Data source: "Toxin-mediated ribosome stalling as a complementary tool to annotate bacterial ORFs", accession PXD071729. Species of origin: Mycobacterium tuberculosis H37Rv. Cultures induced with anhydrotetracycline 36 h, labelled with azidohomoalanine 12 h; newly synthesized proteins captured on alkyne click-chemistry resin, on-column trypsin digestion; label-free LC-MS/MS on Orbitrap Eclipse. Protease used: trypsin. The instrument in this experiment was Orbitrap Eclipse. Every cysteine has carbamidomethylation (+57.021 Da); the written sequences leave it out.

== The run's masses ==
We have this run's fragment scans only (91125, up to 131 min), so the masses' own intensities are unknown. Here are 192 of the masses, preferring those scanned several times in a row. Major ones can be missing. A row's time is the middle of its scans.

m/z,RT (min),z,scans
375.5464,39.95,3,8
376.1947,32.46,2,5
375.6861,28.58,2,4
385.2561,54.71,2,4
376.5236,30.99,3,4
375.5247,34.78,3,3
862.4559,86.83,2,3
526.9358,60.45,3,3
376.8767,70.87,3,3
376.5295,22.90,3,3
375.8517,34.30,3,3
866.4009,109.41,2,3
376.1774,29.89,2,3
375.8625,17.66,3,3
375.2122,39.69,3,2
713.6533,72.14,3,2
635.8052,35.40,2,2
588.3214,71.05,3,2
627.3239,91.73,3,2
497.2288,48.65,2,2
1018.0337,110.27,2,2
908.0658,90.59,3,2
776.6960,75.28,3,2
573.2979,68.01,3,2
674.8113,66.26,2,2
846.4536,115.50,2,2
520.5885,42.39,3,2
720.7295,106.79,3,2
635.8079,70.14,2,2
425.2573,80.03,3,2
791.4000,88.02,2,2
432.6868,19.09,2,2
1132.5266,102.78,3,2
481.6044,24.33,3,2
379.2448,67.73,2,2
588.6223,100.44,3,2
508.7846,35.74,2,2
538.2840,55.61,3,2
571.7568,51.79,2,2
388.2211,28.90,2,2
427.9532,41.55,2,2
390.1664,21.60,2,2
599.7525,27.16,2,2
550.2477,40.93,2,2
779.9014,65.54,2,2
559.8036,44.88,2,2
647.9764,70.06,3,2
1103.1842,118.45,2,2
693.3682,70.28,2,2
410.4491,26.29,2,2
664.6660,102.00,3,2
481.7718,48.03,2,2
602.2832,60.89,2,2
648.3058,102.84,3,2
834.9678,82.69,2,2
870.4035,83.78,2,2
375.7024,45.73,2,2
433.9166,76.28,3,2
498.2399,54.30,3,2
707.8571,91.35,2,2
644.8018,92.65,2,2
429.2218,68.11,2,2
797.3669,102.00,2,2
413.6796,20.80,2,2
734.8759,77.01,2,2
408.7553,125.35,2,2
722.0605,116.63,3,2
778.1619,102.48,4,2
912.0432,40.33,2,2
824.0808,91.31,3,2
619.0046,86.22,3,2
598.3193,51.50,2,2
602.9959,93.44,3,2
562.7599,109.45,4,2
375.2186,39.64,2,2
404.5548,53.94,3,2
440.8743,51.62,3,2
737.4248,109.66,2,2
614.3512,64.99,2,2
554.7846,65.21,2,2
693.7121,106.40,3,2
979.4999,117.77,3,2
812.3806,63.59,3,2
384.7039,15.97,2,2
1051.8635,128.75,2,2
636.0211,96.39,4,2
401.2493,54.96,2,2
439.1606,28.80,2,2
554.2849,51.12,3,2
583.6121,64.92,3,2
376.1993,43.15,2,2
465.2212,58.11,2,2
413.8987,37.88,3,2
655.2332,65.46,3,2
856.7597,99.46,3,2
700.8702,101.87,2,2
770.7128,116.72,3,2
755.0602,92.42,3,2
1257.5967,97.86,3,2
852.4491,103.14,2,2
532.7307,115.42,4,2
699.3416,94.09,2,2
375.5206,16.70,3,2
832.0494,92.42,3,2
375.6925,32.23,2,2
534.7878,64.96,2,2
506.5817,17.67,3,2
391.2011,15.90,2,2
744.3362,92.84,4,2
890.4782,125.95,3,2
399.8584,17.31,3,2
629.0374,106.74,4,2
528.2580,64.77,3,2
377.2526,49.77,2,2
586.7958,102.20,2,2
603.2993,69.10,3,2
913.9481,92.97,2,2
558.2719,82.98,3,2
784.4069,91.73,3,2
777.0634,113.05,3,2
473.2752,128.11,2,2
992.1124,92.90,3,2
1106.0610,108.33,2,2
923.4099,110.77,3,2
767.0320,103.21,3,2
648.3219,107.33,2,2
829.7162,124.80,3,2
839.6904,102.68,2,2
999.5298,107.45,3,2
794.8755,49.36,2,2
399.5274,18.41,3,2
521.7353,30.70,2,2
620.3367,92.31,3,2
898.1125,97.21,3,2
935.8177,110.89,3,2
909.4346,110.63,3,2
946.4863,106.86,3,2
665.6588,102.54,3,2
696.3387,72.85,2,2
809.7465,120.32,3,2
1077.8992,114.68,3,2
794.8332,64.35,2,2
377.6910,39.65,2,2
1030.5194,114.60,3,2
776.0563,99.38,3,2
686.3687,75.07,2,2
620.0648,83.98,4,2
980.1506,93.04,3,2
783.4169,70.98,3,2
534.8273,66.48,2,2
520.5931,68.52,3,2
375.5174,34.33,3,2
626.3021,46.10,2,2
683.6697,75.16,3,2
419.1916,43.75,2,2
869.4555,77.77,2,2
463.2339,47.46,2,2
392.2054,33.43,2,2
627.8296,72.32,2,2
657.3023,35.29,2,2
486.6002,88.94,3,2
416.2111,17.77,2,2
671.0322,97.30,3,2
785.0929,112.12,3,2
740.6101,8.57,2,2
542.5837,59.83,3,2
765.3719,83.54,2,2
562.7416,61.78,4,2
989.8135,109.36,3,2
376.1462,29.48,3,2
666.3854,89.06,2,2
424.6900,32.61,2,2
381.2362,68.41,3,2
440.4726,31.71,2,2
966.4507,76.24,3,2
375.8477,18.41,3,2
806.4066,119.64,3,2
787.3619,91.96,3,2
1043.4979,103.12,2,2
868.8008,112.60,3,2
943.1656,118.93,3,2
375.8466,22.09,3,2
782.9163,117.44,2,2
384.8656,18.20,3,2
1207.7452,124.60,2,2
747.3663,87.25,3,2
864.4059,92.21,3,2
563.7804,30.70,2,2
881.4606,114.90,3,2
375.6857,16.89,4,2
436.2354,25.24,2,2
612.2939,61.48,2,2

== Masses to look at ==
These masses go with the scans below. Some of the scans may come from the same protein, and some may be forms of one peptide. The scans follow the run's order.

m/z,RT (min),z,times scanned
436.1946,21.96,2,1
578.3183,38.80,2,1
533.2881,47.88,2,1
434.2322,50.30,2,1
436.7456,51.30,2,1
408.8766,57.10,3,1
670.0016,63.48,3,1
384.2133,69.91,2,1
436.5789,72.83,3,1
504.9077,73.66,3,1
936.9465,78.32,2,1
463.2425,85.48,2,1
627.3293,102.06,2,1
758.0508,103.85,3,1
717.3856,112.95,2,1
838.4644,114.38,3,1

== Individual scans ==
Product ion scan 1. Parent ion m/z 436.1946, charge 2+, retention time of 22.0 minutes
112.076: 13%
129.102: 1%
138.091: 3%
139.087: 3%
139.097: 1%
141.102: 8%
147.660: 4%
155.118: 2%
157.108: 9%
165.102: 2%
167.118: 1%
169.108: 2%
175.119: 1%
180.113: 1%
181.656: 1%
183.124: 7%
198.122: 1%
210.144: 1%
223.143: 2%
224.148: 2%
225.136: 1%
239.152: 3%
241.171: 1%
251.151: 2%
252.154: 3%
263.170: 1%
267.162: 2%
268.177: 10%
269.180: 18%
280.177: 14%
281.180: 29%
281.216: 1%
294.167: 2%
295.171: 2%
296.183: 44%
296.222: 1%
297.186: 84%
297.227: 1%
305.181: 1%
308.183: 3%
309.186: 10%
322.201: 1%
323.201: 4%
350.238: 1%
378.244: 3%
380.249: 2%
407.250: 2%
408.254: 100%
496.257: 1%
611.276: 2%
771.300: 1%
Hits:
- VCDGTYR picked at isotope +1, fair
Peak identities:
y1-H2O	157.108
y1	175.119
y4	496.257
y5	611.276
y6	771.300

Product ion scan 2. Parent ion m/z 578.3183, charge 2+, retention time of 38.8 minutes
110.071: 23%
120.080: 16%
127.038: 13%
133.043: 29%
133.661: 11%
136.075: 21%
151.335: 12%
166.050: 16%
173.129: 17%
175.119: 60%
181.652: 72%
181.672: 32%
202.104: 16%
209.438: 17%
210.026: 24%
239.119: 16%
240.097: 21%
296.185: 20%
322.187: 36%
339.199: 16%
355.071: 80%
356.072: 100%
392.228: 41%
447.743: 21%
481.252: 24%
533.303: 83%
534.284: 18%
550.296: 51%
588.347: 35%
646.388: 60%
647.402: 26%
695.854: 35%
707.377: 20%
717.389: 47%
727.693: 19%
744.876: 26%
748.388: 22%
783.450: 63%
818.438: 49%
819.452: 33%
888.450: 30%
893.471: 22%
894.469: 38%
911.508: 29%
Hits: no confident match

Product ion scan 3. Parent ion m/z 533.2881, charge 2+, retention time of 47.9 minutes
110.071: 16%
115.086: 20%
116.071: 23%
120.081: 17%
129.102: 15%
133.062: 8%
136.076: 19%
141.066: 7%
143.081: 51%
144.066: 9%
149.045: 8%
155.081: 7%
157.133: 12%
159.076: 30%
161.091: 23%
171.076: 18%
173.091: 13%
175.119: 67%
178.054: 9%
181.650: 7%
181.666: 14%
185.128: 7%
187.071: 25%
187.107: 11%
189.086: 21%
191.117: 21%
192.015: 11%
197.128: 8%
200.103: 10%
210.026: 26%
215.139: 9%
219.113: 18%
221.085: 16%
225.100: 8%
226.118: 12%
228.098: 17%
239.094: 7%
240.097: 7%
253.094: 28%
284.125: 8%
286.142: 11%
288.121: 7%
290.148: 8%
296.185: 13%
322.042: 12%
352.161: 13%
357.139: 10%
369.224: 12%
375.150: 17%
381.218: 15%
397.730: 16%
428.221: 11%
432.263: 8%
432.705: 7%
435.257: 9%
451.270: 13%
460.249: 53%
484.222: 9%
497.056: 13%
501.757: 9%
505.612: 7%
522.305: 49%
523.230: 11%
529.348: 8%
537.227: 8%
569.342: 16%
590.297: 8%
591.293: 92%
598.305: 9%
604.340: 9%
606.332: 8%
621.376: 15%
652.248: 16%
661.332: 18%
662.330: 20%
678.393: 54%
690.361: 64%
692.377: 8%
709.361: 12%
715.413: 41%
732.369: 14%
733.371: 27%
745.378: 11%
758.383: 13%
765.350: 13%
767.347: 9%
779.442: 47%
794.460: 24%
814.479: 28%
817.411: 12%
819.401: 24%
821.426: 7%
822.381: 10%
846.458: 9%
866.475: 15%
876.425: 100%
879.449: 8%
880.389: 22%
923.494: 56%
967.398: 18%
Hits:
- AAGSTGVAYIR, firm
Peak identities:
a2	115.086
imm Y	136.076
b2	143.081
y1	175.119
b3	200.103
y7-H2O^2	381.218
y3	451.270
y4	522.305
y5-NH3	604.340
y5	621.376
y6	678.393
y7	779.442
y8	866.475
y9	923.494
Apparently also in the isolation window: STGEVMGIDR, 2+, precursor 532.76. Ions: b2 189.086, y2 290.148, b4 375.150, y4 460.249, y5 591.293, y6 690.361, y7 819.401, y8 876.425

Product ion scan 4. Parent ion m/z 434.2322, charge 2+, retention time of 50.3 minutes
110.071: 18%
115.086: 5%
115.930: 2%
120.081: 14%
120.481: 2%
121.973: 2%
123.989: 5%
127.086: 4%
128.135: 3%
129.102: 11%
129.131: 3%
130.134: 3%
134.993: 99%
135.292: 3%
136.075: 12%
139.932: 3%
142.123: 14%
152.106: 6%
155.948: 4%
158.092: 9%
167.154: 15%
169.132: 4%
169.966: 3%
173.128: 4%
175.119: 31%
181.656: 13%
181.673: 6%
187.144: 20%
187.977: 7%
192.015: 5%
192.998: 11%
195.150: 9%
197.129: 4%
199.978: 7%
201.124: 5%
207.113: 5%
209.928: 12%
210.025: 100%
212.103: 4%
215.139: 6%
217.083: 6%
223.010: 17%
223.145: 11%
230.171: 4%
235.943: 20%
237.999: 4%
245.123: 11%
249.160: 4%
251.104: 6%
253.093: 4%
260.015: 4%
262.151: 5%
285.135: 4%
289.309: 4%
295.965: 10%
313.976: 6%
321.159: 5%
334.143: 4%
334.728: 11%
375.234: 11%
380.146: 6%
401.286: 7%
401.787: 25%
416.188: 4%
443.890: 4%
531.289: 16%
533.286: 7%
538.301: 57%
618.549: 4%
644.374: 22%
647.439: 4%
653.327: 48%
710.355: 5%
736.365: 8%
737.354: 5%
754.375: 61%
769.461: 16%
Hits:
- ITDYLSR, firm
Peak identities:
imm Y	136.075
y1-NH3	158.092
y1	175.119
a2	187.144
b2-H2O	197.129
b2	215.139
y2-NH3	245.123
y2	262.151
y3	375.234
int TDY	380.146
y4	538.301
y5	653.327
y6-H2O	736.365
y6-NH3	737.354
y6	754.375

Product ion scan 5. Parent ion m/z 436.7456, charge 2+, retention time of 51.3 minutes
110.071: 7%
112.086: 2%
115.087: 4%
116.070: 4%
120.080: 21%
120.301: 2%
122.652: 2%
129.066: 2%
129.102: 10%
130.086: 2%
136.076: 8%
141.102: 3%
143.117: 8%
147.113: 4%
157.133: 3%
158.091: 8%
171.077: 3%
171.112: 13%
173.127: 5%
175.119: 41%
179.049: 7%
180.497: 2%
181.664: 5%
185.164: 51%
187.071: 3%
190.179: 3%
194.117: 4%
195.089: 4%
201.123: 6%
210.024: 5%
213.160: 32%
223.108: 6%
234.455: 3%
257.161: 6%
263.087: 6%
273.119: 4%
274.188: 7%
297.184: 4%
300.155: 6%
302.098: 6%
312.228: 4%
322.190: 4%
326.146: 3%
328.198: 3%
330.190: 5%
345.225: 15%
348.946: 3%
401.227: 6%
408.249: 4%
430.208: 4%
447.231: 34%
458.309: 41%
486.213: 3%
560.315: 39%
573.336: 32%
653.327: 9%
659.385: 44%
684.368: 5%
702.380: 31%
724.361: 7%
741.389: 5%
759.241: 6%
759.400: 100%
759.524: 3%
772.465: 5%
Hits:
- LGEDLAVR, firm
Peak identities:
imm R-NH3	112.086
a2	143.117
y1-NH3	158.091
b2	171.112
y1	175.119
int GE	187.071
y2-NH3	257.161
y2	274.188
b3	300.155
int GED	302.098
y3-NH3	328.198
y3	345.225
y4	458.309
y5	573.336
y6-H2O	684.368
y6	702.380
y7-H2O	741.389
y7	759.400
Apparently also in the isolation window: VLVIGSGAR, 2+, precursor 436.27. Ions: b2 213.160, b3 312.228, y5 447.231, y6 560.315, y7 659.385, y8 772.465

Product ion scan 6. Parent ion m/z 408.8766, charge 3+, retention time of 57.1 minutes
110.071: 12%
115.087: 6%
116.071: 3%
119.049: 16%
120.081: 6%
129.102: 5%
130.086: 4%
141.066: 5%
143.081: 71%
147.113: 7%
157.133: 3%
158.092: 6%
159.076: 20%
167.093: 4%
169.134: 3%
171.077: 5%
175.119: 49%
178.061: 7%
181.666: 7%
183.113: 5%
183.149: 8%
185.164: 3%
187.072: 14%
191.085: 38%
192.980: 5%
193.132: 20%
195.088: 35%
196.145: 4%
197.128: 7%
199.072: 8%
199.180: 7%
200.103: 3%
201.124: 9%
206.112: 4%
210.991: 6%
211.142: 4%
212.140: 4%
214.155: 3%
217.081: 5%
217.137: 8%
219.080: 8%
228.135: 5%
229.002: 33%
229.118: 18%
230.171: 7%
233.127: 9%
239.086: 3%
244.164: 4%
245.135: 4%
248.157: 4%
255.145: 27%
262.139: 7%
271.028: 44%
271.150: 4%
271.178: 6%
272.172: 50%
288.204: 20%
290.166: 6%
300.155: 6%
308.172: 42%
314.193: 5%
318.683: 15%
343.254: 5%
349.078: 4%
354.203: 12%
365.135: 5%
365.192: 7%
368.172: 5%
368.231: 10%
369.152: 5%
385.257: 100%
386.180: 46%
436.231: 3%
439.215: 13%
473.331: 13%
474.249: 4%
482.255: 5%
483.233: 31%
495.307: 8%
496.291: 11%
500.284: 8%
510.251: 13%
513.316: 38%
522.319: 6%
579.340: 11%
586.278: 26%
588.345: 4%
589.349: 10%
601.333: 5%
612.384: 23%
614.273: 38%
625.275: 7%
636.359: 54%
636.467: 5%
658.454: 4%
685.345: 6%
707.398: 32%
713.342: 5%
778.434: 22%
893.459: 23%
Hits:
- SMIDAAGGLHPR, good
- SMIDAAGGHLPR, speculative
These differ by one swap of neighbours.
Peak identities (first sequence):
imm H	110.071
y1-NH3	158.092
y1	175.119
a2	191.085
int AAG	200.103
b2	219.080
int GGL	228.135
y2-NH3	255.145
y2	272.172
int IDA	300.155
int GLH	308.172
y6^2	318.683
y7^2	354.203
int GGLH	365.192
y4	522.319
y5	579.340
y6	636.359
y7	707.398
y8	778.434
y9	893.459
Apparently also in the isolation window: RNDPMVQIPR, 3+, precursor 409.22. Ions: b2 271.150, y3 385.257, b3 386.180, b4 483.233, y4 513.316, y5 612.384, b5 614.273, b6 713.342

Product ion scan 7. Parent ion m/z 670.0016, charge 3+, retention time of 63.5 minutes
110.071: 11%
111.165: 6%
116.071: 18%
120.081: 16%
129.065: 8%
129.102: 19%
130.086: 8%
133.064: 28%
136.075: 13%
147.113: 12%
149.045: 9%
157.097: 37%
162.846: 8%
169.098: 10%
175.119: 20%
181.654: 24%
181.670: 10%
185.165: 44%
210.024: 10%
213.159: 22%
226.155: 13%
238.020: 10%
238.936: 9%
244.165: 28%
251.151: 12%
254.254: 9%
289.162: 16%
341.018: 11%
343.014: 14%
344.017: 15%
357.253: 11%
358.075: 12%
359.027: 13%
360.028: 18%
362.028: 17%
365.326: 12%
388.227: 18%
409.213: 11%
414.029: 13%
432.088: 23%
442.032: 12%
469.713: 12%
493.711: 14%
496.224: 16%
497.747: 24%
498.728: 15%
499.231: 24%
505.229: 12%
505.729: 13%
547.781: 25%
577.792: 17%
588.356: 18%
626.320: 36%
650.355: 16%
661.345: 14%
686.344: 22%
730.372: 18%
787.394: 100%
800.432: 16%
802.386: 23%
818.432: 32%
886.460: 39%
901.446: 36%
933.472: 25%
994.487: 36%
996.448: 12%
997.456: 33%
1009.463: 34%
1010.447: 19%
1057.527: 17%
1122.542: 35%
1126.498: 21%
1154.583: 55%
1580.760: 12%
Hits:
- APGSMHAGVGSGLVGDTVGNPK, good
Peak identities:
imm H	110.071
y1-H2O	129.102
y1-NH3	130.086
y1	147.113
b2	169.098
y2-H2O	226.155
y2	244.165
b12-H2O^2	496.224
b12^2	505.229
b12^2 M+1	505.729
y14^2	650.355
y7	730.372
y8	787.394
y9	886.460
b12	1009.463
b13	1122.542

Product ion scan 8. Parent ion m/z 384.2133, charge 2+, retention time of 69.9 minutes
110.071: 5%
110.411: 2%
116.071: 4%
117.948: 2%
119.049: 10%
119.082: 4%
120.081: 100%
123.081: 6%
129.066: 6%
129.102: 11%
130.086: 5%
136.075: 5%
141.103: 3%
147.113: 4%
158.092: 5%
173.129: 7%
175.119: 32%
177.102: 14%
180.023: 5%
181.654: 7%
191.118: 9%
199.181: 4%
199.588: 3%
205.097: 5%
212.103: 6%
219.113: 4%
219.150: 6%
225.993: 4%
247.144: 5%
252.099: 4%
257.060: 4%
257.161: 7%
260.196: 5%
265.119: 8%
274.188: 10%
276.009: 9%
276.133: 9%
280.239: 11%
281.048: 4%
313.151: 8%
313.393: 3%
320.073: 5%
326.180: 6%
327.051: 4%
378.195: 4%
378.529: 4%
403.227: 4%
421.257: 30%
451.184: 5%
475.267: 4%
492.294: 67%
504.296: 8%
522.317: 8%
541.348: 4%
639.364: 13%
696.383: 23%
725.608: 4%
Hits:
- AGFAFVR, firm
Peak identities:
imm F	120.081
b2	129.066
y1-NH3	158.092
y1	175.119
int GF-CO	177.102
int FA-CO	191.118
int GF	205.097
int FA	219.113
int FV-CO	219.150
int FV	247.144
y2-NH3	257.161
y2	274.188
b3	276.133
y3	421.257
y4-NH3	475.267
y4	492.294
y5	639.364
y6	696.383

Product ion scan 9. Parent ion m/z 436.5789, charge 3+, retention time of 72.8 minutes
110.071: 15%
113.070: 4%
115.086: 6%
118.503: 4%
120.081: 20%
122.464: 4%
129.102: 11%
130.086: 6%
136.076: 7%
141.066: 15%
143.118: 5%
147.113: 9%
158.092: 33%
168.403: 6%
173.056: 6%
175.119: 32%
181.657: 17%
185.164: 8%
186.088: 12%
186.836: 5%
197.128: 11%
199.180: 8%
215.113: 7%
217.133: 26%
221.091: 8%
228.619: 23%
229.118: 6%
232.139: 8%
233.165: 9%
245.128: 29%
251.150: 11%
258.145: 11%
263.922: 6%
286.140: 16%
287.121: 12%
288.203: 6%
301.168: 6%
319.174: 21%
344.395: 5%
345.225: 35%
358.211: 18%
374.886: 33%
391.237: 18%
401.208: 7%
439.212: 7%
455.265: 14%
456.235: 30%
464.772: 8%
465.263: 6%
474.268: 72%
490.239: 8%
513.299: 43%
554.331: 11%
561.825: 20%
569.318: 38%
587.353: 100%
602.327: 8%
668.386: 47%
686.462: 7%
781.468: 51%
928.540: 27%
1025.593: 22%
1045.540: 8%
Hits:
- NAPPFLVIHGSR, firm
Peak identities:
imm H	110.071
imm F	120.081
a2	158.092
y1	175.119
b2	186.088
y4^2	228.619
y4^2 M+1	229.118
y2-NH3	245.128
int IH	251.150
y3	319.174
int PFL	358.211
y10^3	374.886
y7^2	391.237
y4-NH3	439.212
int PPFL	455.265
y4	456.235
y8^2	464.772
y9^2	513.299
int PPFLV	554.331
y10^2	561.825
y5	569.318
y6	668.386
y7	781.468
y8	928.540
y9	1025.593
Apparently also in the isolation window: DGLLEIGR, 2+, precursor 436.75. Ions: b2 173.056, b3 286.140, y3 345.225, y4 474.268, y5 587.353

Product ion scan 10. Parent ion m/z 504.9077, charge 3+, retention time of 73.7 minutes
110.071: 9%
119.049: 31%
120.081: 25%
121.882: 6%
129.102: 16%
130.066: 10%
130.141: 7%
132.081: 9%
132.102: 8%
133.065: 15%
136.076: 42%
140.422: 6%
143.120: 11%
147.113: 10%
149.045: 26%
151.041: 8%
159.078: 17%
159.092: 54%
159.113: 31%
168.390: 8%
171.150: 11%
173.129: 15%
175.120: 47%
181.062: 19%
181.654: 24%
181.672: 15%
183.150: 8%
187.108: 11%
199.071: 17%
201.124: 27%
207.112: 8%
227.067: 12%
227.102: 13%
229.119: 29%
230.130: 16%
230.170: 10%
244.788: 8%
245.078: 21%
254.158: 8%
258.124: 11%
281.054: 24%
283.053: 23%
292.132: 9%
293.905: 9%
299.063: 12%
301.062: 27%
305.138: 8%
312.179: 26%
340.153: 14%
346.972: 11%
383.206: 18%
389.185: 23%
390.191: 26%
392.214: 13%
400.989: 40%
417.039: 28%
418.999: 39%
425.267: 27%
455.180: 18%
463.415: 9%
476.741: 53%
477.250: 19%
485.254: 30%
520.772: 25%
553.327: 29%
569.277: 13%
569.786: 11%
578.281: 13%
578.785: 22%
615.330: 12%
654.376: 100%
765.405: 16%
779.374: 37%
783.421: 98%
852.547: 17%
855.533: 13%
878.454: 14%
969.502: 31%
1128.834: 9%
Hits:
- EDLDAWETQLHR, firm
Peak identities:
imm H	110.071
imm W	159.092
y1	175.120
int DL-CO	201.124
b2-H2O	227.067
int DL	229.119
int AW-CO	230.130
b2	245.078
int AW	258.124
y2	312.179
b3-H2O	340.153
y6-H2O^2	383.206
y6^2	392.214
y3	425.267
b4-H2O	455.180
y7-NH3^2	476.741
y7^2	485.254
y8^2	520.772
y4	553.327
y9-H2O^2	569.277
y9^2	578.281
y5	654.376
y6-H2O	765.405
y6	783.421
y7	969.502

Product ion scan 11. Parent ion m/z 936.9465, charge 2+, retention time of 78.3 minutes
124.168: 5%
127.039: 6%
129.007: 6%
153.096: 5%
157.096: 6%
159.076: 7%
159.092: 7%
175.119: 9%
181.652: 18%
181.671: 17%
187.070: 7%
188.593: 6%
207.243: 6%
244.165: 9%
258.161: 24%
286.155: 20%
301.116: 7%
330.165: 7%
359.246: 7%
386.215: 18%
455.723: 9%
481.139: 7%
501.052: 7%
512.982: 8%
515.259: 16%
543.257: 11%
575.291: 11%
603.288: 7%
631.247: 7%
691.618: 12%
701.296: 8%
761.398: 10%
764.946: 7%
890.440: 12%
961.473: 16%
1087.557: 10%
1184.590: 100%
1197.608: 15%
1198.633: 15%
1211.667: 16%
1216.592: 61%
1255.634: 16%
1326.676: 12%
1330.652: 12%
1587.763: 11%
Hits:
- WVAGENPSAAEFVEPNR, firm
Peak identities:
imm W	159.092
y1	175.119
a2	258.161
b2	286.155
int GEN	301.116
y3	386.215
y4	515.259
b5	543.257
y6	761.398
y7	890.440
y8	961.473
y11	1216.592
y12	1330.652
y15	1587.763

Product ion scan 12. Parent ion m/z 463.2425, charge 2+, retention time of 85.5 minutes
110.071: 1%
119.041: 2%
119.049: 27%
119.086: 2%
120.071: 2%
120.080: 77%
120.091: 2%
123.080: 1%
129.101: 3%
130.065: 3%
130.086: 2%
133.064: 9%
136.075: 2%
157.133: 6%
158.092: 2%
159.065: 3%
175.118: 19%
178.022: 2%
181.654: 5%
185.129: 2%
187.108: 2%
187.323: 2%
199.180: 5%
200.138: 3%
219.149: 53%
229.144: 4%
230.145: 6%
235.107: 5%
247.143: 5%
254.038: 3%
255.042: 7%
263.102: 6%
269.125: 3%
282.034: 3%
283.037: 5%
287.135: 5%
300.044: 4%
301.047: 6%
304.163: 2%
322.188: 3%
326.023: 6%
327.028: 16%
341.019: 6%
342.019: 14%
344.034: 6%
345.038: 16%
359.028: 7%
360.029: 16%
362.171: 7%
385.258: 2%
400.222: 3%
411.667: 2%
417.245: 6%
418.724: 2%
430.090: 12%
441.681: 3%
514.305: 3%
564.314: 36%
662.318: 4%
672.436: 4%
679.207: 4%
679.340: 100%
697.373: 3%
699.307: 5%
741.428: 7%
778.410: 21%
Hits:
- FVDFLER, firm
Peak identities:
imm F	120.080
y1-NH3	158.092
y1	175.118
a2	219.149
int DF-CO	235.107
b2	247.143
int DF	263.102
y2-NH3	287.135
y2	304.163
b3	362.171
y3-NH3	400.222
y3	417.245
y4	564.314
y5-NH3	662.318
y5	679.340
y6	778.410

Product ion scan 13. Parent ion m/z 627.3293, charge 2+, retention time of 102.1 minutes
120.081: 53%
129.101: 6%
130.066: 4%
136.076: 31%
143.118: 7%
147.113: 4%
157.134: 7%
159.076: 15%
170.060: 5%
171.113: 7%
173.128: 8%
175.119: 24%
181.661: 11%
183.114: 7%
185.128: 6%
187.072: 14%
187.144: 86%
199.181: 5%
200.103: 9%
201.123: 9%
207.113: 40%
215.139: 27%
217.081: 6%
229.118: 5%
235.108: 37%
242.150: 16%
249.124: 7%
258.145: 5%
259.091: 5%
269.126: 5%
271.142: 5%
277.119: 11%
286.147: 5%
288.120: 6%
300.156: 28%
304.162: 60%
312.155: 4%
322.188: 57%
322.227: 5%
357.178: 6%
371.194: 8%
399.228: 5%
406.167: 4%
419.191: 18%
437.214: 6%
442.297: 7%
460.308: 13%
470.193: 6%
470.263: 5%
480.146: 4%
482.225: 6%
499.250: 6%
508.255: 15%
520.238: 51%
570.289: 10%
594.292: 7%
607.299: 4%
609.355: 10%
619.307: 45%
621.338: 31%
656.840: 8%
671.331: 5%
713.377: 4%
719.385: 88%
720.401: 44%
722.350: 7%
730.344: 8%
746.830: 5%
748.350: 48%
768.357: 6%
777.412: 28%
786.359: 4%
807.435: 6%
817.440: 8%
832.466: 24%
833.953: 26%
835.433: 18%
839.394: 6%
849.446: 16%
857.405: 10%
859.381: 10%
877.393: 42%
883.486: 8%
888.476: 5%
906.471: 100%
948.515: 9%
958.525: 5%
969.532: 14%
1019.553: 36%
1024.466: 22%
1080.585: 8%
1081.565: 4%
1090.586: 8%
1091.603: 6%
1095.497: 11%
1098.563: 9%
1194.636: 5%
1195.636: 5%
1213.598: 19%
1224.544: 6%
Hits:
- YAIGEVLADFR, firm
Peak identities:
imm F	120.081
imm Y	136.076
y1	175.119
a2	207.113
b2	235.108
int AIG	242.150
y2	322.188
y3	437.214
y4	508.255
y5	621.338
y6	720.401
b8	817.440
y7	849.446
y8	906.471
y9	1019.553
y10	1090.586
Apparently also in the isolation window: DALAQASEAFEEVTDER, 3+, precursor 627.62. Ions: b2 187.072, b3 300.156, y2 304.162, b4 371.194, y3 419.191, b5 499.250, y4 520.238, b6 570.289, y5 619.307, y6 748.350, b8 786.359, b9 857.405, y7 877.393, y8 1024.466, y9 1095.497, y10 1224.544

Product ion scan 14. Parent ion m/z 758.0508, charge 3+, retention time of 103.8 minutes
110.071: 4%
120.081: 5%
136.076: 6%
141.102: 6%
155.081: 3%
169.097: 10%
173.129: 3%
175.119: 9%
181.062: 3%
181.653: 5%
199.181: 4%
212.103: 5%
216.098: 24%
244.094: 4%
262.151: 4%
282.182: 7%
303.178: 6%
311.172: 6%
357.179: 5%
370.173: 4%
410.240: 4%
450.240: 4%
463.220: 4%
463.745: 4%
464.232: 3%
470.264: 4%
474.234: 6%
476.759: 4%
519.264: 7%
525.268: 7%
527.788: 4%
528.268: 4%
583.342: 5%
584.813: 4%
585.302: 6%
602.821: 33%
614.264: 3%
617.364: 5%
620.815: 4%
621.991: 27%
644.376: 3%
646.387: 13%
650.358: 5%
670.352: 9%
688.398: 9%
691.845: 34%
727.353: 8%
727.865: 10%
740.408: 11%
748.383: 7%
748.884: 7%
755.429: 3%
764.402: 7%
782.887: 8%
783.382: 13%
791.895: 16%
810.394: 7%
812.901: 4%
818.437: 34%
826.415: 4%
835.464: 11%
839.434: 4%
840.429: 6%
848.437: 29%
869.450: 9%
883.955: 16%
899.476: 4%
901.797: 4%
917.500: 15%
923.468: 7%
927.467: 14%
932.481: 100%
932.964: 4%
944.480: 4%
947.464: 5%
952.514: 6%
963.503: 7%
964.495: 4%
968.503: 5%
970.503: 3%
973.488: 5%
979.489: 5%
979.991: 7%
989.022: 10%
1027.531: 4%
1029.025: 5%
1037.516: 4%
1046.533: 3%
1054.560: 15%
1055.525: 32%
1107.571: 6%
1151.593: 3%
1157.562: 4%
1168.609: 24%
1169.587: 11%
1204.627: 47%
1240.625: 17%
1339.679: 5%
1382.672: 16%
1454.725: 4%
Hits:
- SQVGYLELPGAGHGFDLLDGAR, firm
Peak identities:
imm H	110.071
imm F	120.081
imm Y	136.076
y1	175.119
b2	216.098
y3	303.178
y6	644.376
y14^2	691.845
y15^2	748.383
y15^2 M+1	748.884
y16^2	812.901
y17^2	869.450
y9	963.503
b9-NH3	970.503
y19^2	979.489
y19^2 M+1	979.991
y20^2	1029.025
y11	1157.562
y14	1382.672
Apparently also in the isolation window: GATVLAHNYQLPAIQDVADHVGDSLALSR, 4+, precursor 758.65. Ions: y2 262.151, y6 646.387, b7 650.358, b8 764.402, y8 818.437, y9 917.500, b9 927.467, y10 1054.560, b10 1055.525, b11 1168.609, y11 1169.587, y12 1240.625, y14 1454.725

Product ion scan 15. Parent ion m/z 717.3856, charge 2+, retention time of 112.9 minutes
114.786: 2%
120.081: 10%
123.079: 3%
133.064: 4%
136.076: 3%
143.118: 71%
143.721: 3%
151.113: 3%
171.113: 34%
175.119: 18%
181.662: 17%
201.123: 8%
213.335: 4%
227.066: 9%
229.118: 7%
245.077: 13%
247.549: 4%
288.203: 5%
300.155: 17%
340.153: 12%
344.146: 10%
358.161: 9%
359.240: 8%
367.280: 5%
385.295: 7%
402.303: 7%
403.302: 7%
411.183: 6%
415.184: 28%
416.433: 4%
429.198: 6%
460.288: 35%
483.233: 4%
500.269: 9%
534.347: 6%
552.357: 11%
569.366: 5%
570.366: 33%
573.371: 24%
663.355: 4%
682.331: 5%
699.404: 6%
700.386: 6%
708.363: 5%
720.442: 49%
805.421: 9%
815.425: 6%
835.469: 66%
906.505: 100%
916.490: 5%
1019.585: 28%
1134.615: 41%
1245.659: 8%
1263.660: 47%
Hits:
- AVEDLADFITALR, firm
Peak identities:
imm F	120.081
a2	143.118
b2	171.113
y1	175.119
int VE-CO	201.123
int ED-H2O	227.066
int VE	229.118
int ED	245.077
y2	288.203
b3	300.155
int EDL-H2O	340.153
int VED	344.146
int EDL	358.161
y3	359.240
b4	415.184
int EDLA	429.198
y4	460.288
y5	573.371
y6	720.442
y7	835.469
y8	906.505
y9	1019.585
y10	1134.615
y11	1263.660

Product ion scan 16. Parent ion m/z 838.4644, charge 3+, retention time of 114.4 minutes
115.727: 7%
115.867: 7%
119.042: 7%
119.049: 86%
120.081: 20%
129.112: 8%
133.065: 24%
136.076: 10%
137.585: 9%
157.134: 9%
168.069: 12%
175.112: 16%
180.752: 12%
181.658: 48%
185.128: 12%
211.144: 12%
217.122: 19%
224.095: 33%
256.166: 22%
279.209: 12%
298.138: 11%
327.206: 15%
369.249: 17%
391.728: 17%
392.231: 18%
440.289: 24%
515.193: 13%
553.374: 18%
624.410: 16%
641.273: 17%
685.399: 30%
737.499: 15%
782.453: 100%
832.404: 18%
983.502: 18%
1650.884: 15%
Hits:
- ALAIALIALPYYQDTNPPLAASAR, good
Peak identities:
imm R	129.112
imm Y	136.076
a2	157.134
b2	185.128
b3	256.166
b4	369.249
y8^2	391.728
b5	440.289
b6	553.374
y7	685.399
b8	737.499
y8	782.453
y15^2	832.404

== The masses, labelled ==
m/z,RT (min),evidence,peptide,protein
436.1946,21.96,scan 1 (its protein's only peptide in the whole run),VCDGTYR picked at isotope +1 (uncertain),"Rv3766, if the peptide is right (rests on one peptide)"
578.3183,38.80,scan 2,no label,-
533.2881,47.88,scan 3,AAGSTGVAYIR,lipC
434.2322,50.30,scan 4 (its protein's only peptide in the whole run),ITDYLSR,Rv2716 (rests on one peptide)
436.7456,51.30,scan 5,LGEDLAVR,Bifunctional AAC/APH (O05841)
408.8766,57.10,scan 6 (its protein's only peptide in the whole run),SMIDAAGGLHPR,Rv3766 (rests on one peptide)
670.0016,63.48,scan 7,APGSMHAGVGSGLVGDTVGNPK,Conserved protein (P95151)
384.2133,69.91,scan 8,AGFAFVR,Bifunctional AAC/APH (O05841)
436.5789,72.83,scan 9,NAPPFLVIHGSR,lipC
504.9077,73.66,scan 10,EDLDAWETQLHR,Conserved protein (P95151)
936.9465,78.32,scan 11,WVAGENPSAAEFVEPNR,Bifunctional AAC/APH (O05841)
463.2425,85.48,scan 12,FVDFLER,lipC
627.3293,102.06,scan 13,YAIGEVLADFR,Bifunctional AAC/APH (O05841)
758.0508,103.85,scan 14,SQVGYLELPGAGHGFDLLDGAR,lipC
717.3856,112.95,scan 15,AVEDLADFITALR,Bifunctional AAC/APH (O05841)
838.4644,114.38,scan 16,ALAIALIALPYYQDTNPPLAASAR,Bifunctional AAC/APH (O05841)

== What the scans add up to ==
- Scans 3, 9, 12 and 14: 4 peptides of Esterase LipC (lipC, P96402). These scans cover residues 6-16, 290-296, 322-333 and 355-376 of its 403 residues.
- Scans 5, 8, 11, 13, 15 and 16: 6 peptides of Bifunctional AAC/APH (Rv3225c, O05841). These scans cover residues 150-156, 220-227, 278-307 and 433-467 of its 474 residues.
- Scans 7 and 10: 2 peptides of Conserved protein (Rv1864c, P95151). These scans cover residues 60-81 and 96-107 of its 251 residues.